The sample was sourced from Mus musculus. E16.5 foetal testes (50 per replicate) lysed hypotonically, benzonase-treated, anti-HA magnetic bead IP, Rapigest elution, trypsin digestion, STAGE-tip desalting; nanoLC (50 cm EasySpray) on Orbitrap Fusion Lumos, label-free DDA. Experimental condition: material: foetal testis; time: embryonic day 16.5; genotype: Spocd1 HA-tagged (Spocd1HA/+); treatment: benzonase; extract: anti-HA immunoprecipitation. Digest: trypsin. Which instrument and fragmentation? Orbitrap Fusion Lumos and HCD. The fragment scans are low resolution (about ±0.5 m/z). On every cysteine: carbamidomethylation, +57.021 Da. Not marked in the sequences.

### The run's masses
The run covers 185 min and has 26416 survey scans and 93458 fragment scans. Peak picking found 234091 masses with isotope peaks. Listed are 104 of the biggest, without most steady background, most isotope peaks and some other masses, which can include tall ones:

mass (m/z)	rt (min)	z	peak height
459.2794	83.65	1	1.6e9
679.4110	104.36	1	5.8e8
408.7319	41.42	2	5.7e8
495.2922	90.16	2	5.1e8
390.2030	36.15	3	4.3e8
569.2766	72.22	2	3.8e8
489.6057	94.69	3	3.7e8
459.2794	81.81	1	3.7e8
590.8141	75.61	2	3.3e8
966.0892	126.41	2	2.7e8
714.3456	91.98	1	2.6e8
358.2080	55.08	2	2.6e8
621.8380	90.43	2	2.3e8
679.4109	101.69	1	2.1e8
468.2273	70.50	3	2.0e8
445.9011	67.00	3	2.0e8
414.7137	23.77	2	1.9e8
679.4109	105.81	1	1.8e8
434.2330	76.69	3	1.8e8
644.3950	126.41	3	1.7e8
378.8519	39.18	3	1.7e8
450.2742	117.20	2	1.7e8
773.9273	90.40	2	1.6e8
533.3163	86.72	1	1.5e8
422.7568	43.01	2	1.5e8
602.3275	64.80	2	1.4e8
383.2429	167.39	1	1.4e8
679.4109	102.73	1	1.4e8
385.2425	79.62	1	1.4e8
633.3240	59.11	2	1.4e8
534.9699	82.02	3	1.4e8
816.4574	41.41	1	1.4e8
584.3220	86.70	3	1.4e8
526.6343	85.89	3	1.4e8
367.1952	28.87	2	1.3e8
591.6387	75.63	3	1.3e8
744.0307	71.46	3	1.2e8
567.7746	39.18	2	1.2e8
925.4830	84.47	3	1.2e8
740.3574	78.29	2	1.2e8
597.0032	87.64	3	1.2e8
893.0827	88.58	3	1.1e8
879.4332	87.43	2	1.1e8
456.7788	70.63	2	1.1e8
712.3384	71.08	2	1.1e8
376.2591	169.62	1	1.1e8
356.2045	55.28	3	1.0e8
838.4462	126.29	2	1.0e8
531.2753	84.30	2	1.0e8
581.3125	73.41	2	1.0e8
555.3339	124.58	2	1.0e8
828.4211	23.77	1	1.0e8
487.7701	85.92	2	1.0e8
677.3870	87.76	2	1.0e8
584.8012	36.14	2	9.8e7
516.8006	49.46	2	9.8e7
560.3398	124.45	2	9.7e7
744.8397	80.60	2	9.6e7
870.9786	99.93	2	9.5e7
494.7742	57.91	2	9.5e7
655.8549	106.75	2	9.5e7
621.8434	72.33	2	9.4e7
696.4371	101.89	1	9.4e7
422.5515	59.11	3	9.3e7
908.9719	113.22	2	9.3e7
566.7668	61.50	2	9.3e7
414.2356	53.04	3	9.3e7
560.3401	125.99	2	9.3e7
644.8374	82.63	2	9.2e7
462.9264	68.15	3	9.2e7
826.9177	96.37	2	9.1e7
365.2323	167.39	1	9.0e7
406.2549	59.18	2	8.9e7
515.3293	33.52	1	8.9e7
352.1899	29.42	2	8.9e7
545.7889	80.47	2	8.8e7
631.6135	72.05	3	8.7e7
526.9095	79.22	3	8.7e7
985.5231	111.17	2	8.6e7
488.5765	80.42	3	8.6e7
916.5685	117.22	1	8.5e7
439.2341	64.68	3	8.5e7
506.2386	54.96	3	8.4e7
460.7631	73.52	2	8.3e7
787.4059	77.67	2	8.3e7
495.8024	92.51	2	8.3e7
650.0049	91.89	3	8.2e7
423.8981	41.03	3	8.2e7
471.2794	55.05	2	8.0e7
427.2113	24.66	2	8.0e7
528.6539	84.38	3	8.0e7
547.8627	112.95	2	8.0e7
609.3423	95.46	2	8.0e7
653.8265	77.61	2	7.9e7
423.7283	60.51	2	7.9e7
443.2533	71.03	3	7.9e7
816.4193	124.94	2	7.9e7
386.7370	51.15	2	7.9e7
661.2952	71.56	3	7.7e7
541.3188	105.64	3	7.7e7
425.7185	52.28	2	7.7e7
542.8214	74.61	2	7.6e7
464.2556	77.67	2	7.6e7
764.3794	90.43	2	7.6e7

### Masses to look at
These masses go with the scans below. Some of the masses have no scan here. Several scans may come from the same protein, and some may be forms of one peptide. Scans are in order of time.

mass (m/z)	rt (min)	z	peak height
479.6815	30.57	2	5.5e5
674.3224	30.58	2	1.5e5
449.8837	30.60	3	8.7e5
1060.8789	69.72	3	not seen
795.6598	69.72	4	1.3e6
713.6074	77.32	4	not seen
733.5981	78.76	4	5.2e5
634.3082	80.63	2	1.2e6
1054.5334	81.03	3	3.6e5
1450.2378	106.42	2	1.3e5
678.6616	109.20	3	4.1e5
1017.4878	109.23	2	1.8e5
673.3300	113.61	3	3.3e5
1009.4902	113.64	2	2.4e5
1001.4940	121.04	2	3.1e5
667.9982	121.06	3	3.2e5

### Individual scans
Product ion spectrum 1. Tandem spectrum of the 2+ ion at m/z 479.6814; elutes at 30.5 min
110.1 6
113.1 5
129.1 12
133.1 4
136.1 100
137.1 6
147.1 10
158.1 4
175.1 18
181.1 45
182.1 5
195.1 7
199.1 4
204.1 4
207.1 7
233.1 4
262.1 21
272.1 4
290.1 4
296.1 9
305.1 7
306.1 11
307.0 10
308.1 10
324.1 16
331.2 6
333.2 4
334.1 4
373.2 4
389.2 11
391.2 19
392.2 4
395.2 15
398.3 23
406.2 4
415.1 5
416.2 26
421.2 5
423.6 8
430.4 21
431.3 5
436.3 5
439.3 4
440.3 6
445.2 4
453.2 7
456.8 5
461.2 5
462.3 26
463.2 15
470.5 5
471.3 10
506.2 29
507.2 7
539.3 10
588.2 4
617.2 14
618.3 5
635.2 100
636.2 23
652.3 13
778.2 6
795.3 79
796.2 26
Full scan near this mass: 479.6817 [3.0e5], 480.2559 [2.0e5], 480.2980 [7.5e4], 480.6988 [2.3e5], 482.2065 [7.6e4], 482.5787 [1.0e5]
Top candidate: YCEDESR, probability 99%
Protein: Symplekin (Sympk, Q80X82)
Matched peaks:
m/z 158.1: y1-NH3
m/z 175.1: y1
m/z 262.1: y2
m/z 296.1: a2
m/z 306.1: b2-H2O
m/z 324.1: b2
m/z 373.2: y3-H2O
m/z 391.2: y3
m/z 392.2: y3 iso1
m/z 398.3: y6++
m/z 453.2: b3
m/z 506.2: y4
m/z 507.2: y4 iso1
m/z 617.2: y5-H2O
m/z 635.2: y5
m/z 636.2: y5 iso1
m/z 778.2: y6-NH3
m/z 795.3: y6
m/z 796.2: y6 iso1

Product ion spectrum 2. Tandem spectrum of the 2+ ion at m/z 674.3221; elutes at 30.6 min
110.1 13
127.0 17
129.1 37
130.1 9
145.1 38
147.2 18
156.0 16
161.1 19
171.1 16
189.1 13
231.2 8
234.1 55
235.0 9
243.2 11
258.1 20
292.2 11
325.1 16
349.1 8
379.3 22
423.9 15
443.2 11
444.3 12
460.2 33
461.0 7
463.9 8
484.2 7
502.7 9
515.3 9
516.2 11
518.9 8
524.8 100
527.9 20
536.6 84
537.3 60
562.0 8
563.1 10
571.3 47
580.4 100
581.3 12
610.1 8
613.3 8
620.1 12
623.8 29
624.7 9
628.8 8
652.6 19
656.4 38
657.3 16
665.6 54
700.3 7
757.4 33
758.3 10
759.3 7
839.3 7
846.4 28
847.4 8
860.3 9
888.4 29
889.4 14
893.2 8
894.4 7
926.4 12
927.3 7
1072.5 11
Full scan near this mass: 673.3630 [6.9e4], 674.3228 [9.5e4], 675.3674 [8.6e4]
Top candidate: TSSPETREPESK, probability 99%
Protein: Symplekin (Sympk, Q80X82)
Matched peaks:
m/z 129.1: y1-H2O
m/z 147.2: y1
m/z 161.1: a2
m/z 171.1: b2-H2O
m/z 189.1: b2
m/z 234.1: y2
m/z 258.1: b3-H2O
m/z 423.9: y7++
m/z 443.2: y4-NH3
m/z 460.2: y4
m/z 461.0: y4 iso1
m/z 484.2: b5-H2O
m/z 536.6: y9++
m/z 580.4: y10++
m/z 623.8: y11++
m/z 665.6: precursor-H2O++
m/z 846.4: y7
m/z 847.4: y7 iso1
m/z 888.4: b8
m/z 889.4: b8 iso1
m/z 1072.5: y9

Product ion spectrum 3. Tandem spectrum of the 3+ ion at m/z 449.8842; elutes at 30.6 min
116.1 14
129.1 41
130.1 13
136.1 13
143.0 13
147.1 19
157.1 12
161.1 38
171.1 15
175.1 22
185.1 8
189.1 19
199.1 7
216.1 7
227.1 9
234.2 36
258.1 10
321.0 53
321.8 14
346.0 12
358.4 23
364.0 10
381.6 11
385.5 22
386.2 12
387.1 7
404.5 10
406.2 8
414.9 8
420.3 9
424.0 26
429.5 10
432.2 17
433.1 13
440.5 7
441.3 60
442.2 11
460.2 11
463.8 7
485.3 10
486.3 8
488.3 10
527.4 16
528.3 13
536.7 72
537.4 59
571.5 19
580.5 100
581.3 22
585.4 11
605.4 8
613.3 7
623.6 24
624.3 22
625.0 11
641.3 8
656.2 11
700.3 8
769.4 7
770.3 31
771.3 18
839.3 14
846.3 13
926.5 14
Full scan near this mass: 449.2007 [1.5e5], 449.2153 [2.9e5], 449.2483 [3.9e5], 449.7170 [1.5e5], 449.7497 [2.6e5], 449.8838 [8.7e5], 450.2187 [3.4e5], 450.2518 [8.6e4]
The same neutral mass as scan 2, in a different charge state and at about the same time. Recurring here: that scan's y1, y2, y4, y7, y7++, y9++, y10++ and y11++.
Top candidate: TSSPETREPESK, probability 99%
Protein: Symplekin (Sympk, Q80X82)
Matched peaks:
m/z 129.1: y1-H2O
m/z 147.1: y1
m/z 161.1: a2
m/z 171.1: b2-H2O
m/z 189.1: b2
m/z 216.1: y2-H2O
m/z 234.2: y2
m/z 258.1: b3-H2O
m/z 358.4: y9+++
m/z 424.0: y7++
m/z 460.2: y4
m/z 488.3: y8++
m/z 536.7: y9++
m/z 580.5: y10++
m/z 623.6: y11++
m/z 846.3: y7

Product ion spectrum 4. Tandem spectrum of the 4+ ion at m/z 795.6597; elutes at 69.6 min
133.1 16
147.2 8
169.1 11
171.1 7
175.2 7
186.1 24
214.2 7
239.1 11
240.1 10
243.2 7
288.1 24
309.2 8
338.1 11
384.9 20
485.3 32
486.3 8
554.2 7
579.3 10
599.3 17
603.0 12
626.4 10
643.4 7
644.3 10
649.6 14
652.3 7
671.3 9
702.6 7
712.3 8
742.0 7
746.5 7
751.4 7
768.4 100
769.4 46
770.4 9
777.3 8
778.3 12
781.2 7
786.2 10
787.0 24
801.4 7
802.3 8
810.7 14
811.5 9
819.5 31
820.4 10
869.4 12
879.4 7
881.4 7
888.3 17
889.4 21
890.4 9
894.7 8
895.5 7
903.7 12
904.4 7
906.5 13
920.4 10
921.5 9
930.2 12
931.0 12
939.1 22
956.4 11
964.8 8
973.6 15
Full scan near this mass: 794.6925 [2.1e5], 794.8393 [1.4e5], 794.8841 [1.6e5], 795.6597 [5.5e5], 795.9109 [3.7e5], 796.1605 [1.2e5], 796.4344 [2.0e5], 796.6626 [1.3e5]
Top candidate: QLEEEQKQKPTGIGAPAACVSSTPSVPAAAR picked at isotope +1, probability 90%
Protein: Symplekin (Sympk, Q80X82)
Matched peaks:
m/z 175.2: y1
m/z 214.2: a2
m/z 243.2: y5++
m/z 384.9: y8++
m/z 485.3: y5
m/z 486.3: y5 iso1
m/z 579.3: b16+++
m/z 671.3: y7
m/z 751.4: y8-NH3
m/z 768.4: y8
m/z 769.4: y8 iso1
m/z 819.5: b15++
m/z 869.4: y9
m/z 894.7: b17-H2O++
m/z 903.7: b17++
m/z 920.4: y20++
m/z 930.2: b18-H2O++
m/z 939.1: b18++
m/z 956.4: y10

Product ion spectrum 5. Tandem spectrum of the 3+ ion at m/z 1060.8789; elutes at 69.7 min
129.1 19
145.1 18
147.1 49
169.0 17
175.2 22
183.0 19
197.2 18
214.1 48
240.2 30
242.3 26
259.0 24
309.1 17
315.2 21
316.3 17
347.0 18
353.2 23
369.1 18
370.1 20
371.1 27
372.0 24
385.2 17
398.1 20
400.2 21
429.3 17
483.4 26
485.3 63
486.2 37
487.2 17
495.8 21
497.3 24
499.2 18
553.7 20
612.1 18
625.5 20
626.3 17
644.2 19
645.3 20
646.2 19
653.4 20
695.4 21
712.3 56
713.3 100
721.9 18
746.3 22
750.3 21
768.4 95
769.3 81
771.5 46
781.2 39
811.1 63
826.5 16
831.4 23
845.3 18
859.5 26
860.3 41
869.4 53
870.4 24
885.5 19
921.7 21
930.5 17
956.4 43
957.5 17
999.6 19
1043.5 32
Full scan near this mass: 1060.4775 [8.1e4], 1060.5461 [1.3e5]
Top candidate: QLEEEQKQKPTGIGAPAACVSSTPSVPAAAR picked at isotope +2, probability 90%
Protein: Symplekin (Sympk, Q80X82)
Matched peaks:
m/z 214.1: a2
m/z 353.2: b3-H2O
m/z 371.1: b3
m/z 485.3: y5
m/z 653.4: y7-H2O
m/z 768.4: y8
m/z 771.5: y16++
m/z 826.5: y18-H2O++
m/z 869.4: y9
m/z 870.4: y9 iso1
m/z 885.5: b7
m/z 956.4: y10
m/z 957.5: y10 iso1
m/z 1043.5: y11

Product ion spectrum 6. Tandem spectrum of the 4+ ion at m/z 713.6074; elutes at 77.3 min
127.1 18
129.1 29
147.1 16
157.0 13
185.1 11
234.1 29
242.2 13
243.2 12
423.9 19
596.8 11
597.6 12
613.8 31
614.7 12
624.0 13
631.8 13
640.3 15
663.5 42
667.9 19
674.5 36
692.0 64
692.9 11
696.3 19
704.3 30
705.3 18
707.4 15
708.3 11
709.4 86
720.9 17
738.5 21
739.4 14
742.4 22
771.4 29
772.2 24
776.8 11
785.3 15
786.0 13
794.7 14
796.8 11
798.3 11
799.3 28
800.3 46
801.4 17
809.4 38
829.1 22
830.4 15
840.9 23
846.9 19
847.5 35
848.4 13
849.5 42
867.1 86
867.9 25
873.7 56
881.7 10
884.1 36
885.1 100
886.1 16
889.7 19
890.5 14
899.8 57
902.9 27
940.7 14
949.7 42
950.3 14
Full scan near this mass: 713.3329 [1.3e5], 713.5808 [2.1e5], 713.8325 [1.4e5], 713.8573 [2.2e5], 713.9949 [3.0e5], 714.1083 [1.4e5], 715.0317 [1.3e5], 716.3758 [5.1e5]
Against scan 3, the neutral mass is about 1503.77 Da heavier. Shared peaks include scan 3's y1, y2 and y7++.
Top candidate: SPQNLSHAVEEALKTSSPETREPESK, probability 99%
Protein: Symplekin (Sympk, Q80X82)
Matched peaks:
m/z 129.1: y1-H2O
m/z 147.1: y1
m/z 185.1: b2
m/z 234.1: y2
m/z 423.9: y7++
m/z 596.8: b11++
m/z 674.5: y12++
m/z 709.4: precursor-H2O++++
m/z 738.5: y13++
m/z 809.4: y22+++
m/z 830.4: y15++
m/z 846.9: b16++
m/z 873.7: b24+++

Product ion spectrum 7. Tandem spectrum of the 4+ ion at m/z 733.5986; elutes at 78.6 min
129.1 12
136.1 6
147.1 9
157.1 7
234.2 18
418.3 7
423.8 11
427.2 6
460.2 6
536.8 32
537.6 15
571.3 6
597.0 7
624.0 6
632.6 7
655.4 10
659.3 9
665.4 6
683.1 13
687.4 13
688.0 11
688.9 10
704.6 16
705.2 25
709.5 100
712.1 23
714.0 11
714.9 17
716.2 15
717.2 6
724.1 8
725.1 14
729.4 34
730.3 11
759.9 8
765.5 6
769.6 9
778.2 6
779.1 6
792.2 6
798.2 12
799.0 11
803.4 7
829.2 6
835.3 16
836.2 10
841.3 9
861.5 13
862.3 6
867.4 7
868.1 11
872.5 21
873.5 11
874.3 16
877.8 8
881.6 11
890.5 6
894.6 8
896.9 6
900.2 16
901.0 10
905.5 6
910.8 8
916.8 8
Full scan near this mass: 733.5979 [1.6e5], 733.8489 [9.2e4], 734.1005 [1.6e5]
Compared with scan 6, this peptide measures about 79.96 Da heavier. Shared peaks include scan 6's y1, y2 and y7++.
Top candidate: SPQNLSHAVEEALKTSS[Phospho]PETREPESK, probability 80%; SPQNLSHAVEEALKTS[Phospho]SPETREPESK, probability 10%; SPQNLSHAVEEALKT[Phospho]SSPETREPESK, probability 5%
These differ only in where the modification sits.
Protein: Symplekin (Sympk, Q80X82)
Matched peaks, assuming the first:
m/z 129.1: y1-H2O
m/z 147.1: y1
m/z 234.2: y2
m/z 418.3: b8++
m/z 423.8: y7++
m/z 427.2: b4
m/z 460.2: y4
m/z 536.8: y9++
m/z 665.4: y12-H3PO4++
m/z 709.5: precursor-H3PO4++++
m/z 798.2: y21+++
m/z 835.3: b8 or y14++
m/z 881.6: b17-H3PO4++

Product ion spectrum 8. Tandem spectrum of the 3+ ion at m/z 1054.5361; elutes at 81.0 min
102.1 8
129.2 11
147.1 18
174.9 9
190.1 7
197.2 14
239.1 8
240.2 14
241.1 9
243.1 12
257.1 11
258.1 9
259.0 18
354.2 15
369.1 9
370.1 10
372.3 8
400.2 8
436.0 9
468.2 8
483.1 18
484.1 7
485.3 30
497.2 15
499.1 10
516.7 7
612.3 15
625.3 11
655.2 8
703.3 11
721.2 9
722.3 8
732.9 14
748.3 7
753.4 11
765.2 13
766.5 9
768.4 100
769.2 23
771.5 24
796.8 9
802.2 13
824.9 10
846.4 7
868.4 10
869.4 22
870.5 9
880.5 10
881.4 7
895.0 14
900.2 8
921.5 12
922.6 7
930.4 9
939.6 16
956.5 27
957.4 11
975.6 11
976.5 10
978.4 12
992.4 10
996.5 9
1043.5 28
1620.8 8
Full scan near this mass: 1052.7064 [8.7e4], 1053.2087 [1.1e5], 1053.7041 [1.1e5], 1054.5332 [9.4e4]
Top candidate: [Gln->pyro-Glu]-QLEEEQKQKPTGIGAPAACVSSTPSVPAAAR, probability 90%
Protein: Symplekin (Sympk, Q80X82)
Matched peaks:
m/z 197.2: a2
m/z 243.1: y5++
m/z 354.2: b3
m/z 370.1: y4-H2O
m/z 468.2: y5-NH3
m/z 483.1: b4
m/z 484.1: b4 iso1
m/z 485.3: y5
m/z 612.3: b5
m/z 768.4: y8
m/z 769.2: y8 iso1
m/z 771.5: y16++
m/z 868.4: b7
m/z 869.4: y9
m/z 870.5: y9 iso1
m/z 895.0: b17++
m/z 921.5: b18-H2O++
m/z 930.4: b18++
m/z 956.5: y10
m/z 957.4: y10 iso1
m/z 978.4: b8-H2O
m/z 996.5: b8
m/z 1043.5: y11
m/z 1620.8: b15

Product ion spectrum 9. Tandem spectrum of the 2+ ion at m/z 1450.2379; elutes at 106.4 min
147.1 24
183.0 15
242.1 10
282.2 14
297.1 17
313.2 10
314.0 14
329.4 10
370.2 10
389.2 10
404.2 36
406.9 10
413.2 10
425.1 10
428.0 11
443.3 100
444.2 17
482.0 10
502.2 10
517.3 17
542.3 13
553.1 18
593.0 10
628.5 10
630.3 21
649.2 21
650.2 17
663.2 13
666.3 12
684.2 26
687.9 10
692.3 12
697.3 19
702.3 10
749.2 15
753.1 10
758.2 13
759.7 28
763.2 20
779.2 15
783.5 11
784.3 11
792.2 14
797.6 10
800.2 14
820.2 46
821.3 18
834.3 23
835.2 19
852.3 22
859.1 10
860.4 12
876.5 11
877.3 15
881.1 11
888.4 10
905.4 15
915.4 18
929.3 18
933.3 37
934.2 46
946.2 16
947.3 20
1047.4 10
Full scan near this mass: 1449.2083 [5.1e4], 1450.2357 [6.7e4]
Top candidate: LSVQGQAISVVGSQSTMSPLEEEVPQAK, probability 90%
Protein: Symplekin (Sympk, Q80X82)
Matched peaks:
m/z 147.1: y1
m/z 183.0: b2-H2O
m/z 282.2: b3-H2O
m/z 428.0: b4
m/z 443.3: y4
m/z 444.2: y4 iso1
m/z 542.3: y5
m/z 666.3: b7-H2O
m/z 684.2: b7
m/z 779.2: b8-H2O
m/z 800.2: y7
m/z 929.3: y8

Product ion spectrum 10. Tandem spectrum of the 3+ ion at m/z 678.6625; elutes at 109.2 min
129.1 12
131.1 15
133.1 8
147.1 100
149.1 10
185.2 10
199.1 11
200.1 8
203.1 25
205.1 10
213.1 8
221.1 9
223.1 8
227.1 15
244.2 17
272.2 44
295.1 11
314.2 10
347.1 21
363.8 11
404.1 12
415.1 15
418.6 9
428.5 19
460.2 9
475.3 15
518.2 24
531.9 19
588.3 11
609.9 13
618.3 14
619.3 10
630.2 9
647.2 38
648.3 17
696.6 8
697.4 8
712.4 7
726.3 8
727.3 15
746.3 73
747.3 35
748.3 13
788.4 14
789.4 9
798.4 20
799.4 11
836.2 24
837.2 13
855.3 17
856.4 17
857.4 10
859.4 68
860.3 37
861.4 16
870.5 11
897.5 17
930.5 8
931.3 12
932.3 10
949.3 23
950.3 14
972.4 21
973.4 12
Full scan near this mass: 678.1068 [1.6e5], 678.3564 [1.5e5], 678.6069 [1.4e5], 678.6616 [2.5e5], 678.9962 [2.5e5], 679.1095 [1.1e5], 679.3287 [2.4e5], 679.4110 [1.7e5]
Top candidate: GM[Oxidation]GM[Oxidation]NSPELLLLVENCPK, probability 99%
Protein: Symplekin (Sympk, Q80X82)
Matched peaks:
m/z 129.1: y1-H2O
m/z 147.1: y1
m/z 205.1: b2
m/z 244.2: y2
m/z 404.1: y3
m/z 475.3: b9++
m/z 518.2: y4
m/z 531.9: b10++
m/z 588.3: b11++
m/z 630.2: y5-NH3
m/z 647.2: y5
m/z 648.3: y5 iso1
m/z 746.3: y6
m/z 747.3: y6 iso1
m/z 836.2: b8
m/z 837.2: b8 iso1
m/z 859.4: y7
m/z 860.3: y7 iso1
m/z 931.3: b9-H2O
m/z 949.3: b9
m/z 950.3: b9 iso1
m/z 972.4: y8
m/z 973.4: y8 iso1

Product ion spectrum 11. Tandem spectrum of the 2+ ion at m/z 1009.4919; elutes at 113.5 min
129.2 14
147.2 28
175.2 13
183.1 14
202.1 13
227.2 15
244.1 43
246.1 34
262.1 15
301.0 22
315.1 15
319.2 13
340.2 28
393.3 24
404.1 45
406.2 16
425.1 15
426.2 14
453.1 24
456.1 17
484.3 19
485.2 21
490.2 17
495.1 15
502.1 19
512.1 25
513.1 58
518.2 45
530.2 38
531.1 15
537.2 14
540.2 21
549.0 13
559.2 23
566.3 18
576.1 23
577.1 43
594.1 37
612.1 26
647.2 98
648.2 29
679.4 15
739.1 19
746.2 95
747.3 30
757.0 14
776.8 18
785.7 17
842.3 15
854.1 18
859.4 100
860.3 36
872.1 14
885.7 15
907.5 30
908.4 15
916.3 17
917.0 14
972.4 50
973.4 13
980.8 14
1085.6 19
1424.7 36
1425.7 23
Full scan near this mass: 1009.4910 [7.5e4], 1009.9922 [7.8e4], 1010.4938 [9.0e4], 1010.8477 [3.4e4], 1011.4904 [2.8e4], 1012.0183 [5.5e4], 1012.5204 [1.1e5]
Compared with scan 10, the neutral mass is about 16.00 Da lighter. Shared peaks include that scan's y2, y3, y4, y5, y6, y7 and y8.
Top candidate: GM[Oxidation]GMNSPELLLLVENCPK, probability 65%; GMGM[Oxidation]NSPELLLLVENCPK, probability 30%
These differ only in where the modification sits.
Protein: Symplekin (Sympk, Q80X82)
Matched peaks, assuming the first:
m/z 227.2: y2-NH3
m/z 244.1: y2
m/z 262.1: b3
m/z 404.1: y3
m/z 490.2: b5-NH3
m/z 518.2: y4
m/z 576.1: b6-H2O
m/z 577.1: b6-NH3
m/z 594.1: b6
m/z 647.2: y5
m/z 648.2: y5 iso1
m/z 746.2: y6
m/z 747.3: y6 iso1
m/z 842.3: y7-NH3
m/z 859.4: y7
m/z 860.3: y7 iso1
m/z 907.5: y16++
m/z 916.3: b9-NH3
m/z 972.4: y8
m/z 973.4: y8 iso1
m/z 1085.6: y9
m/z 1424.7: y12
m/z 1425.7: y12 iso1

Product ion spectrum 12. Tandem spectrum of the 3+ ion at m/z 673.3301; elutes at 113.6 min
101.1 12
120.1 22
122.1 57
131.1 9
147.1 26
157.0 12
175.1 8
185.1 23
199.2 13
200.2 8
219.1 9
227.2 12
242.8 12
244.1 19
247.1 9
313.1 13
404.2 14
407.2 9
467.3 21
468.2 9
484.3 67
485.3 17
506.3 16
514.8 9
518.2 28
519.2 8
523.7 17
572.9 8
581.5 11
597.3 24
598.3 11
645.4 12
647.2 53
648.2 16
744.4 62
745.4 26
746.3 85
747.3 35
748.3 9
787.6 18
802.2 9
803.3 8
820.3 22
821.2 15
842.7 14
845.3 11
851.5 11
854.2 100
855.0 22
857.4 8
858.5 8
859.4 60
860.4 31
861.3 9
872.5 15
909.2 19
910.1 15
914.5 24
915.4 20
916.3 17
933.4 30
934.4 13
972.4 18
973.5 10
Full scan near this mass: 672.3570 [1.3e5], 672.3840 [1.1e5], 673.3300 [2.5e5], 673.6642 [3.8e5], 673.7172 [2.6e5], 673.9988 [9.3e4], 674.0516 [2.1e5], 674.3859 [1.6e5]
Compared with scan 10, this peptide measures about 16.00 Da lighter. Shared peaks include that scan's y1, y2, y3, y4, y5, y6, y7 and y8. Moved by the same mass, divided by the ion's charge: scan 10's b8 to 820.3, b9 to 933.4, b9++ to 467.3, b10++ to 523.7.
Top candidate: GM[Oxidation]GMNSPELLLLVENCPK, probability 50%; GMGM[Oxidation]NSPELLLLVENCPK, probability 45%
These differ only in where the modification sits.
Protein: Symplekin (Sympk, Q80X82)
Matched peaks, assuming the first:
m/z 147.1: y1
m/z 244.1: y2
m/z 404.2: y3
m/z 467.3: b9++
m/z 514.8: b10-H2O++
m/z 518.2: y4
m/z 519.2: y4 iso1
m/z 523.7: b10++
m/z 647.2: y5
m/z 648.2: y5 iso1
m/z 746.3: y6
m/z 747.3: y6 iso1
m/z 802.2: b8-H2O
m/z 820.3: b8
m/z 821.2: b8 iso1
m/z 859.4: y7
m/z 860.4: y7 iso1
m/z 933.4: b9
m/z 934.4: b9 iso1
m/z 972.4: y8
m/z 973.5: y8 iso1

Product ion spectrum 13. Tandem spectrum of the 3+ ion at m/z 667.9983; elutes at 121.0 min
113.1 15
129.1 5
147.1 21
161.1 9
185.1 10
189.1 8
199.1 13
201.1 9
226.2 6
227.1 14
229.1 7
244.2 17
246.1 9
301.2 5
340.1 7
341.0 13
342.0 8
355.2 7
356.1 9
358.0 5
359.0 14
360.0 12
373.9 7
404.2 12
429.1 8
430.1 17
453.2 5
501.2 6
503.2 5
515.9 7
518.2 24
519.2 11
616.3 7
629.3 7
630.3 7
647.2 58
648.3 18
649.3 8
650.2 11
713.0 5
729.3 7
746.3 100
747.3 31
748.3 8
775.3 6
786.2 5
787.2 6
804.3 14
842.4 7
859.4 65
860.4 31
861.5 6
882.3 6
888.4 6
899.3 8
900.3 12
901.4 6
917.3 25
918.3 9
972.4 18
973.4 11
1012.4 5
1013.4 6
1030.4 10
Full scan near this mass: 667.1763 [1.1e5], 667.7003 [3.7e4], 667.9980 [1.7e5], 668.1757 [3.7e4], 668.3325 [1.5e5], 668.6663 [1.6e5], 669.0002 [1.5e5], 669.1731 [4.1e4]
Compared with scan 10, this peptide measures about 31.99 Da lighter. Recurring here: that scan's y1, y2, y3, y4, y5, y6, y7 and y8. Moved by the same mass, divided by the ion's charge: scan 10's b8 to 804.3, b9 to 917.3, b10++ to 515.9.
Top candidate: GMGMNSPELLLLVENCPK, probability 99%
Protein: Symplekin (Sympk, Q80X82)
Matched peaks:
m/z 129.1: y1-H2O
m/z 147.1: y1
m/z 161.1: a2
m/z 189.1: b2
m/z 226.2: y2-H2O
m/z 227.1: y2-NH3
m/z 244.2: y2
m/z 246.1: b3
m/z 359.0: b4-H2O
m/z 404.2: y3
m/z 430.1: y7++
m/z 501.2: y4-NH3
m/z 515.9: b10++
m/z 518.2: y4
m/z 519.2: y4 iso1
m/z 630.3: y5-NH3
m/z 647.2: y5
m/z 648.3: y5 iso1
m/z 713.0: y12++
m/z 729.3: y6-NH3
m/z 746.3: y6
m/z 747.3: y6 iso1
m/z 786.2: b8-H2O
m/z 787.2: b8-NH3
m/z 804.3: b8
m/z 842.4: y7-NH3
m/z 859.4: y7
m/z 860.4: y7 iso1
m/z 899.3: b9-H2O
m/z 900.3: b9-NH3
m/z 901.4: b9-NH3 iso1
m/z 917.3: b9
m/z 918.3: b9 iso1
m/z 972.4: y8
m/z 973.4: y8 iso1
m/z 1012.4: b10-H2O
m/z 1013.4: b10-NH3
m/z 1030.4: b10

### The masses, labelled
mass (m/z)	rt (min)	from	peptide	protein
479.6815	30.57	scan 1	YCEDESR	Sympk
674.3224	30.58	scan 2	TSSPETREPESK	Sympk
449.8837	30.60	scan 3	TSSPETREPESK	Sympk
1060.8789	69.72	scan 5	QLEEEQKQKPTGIGAPAACVSSTPSVPAAAR picked at isotope +2	Sympk
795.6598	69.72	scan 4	QLEEEQKQKPTGIGAPAACVSSTPSVPAAAR picked at isotope +1	Sympk
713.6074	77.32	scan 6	SPQNLSHAVEEALKTSSPETREPESK	Sympk
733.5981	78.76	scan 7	SPQNLSHAVEEALKTSS[Phospho]PETREPESK (site uncertain)	Sympk
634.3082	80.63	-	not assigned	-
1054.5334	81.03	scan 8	[Gln->pyro-Glu]-QLEEEQKQKPTGIGAPAACVSSTPSVPAAAR	Sympk
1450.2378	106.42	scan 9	LSVQGQAISVVGSQSTMSPLEEEVPQAK	Sympk
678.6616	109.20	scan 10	GM[Oxidation]GM[Oxidation]NSPELLLLVENCPK	Sympk
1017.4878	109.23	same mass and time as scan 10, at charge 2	GM[Oxidation]GM[Oxidation]NSPELLLLVENCPK	Sympk
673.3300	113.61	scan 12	GM[Oxidation]GMNSPELLLLVENCPK (site uncertain)	Sympk
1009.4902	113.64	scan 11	GM[Oxidation]GMNSPELLLLVENCPK (site uncertain)	Sympk
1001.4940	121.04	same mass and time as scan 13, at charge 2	GMGMNSPELLLLVENCPK	Sympk
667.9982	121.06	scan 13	GMGMNSPELLLLVENCPK	Sympk

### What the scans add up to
- Scans 1, 2, 3, 4, 5, 6, 7, 8, 9, 10, 11, 12 and 13: 6 peptides of Symplekin (Sympk, Q80X82). These scans cover residues 493-520, 685-691, 833-850, 1166-1196 and 1260-1285 of its 1288 residues.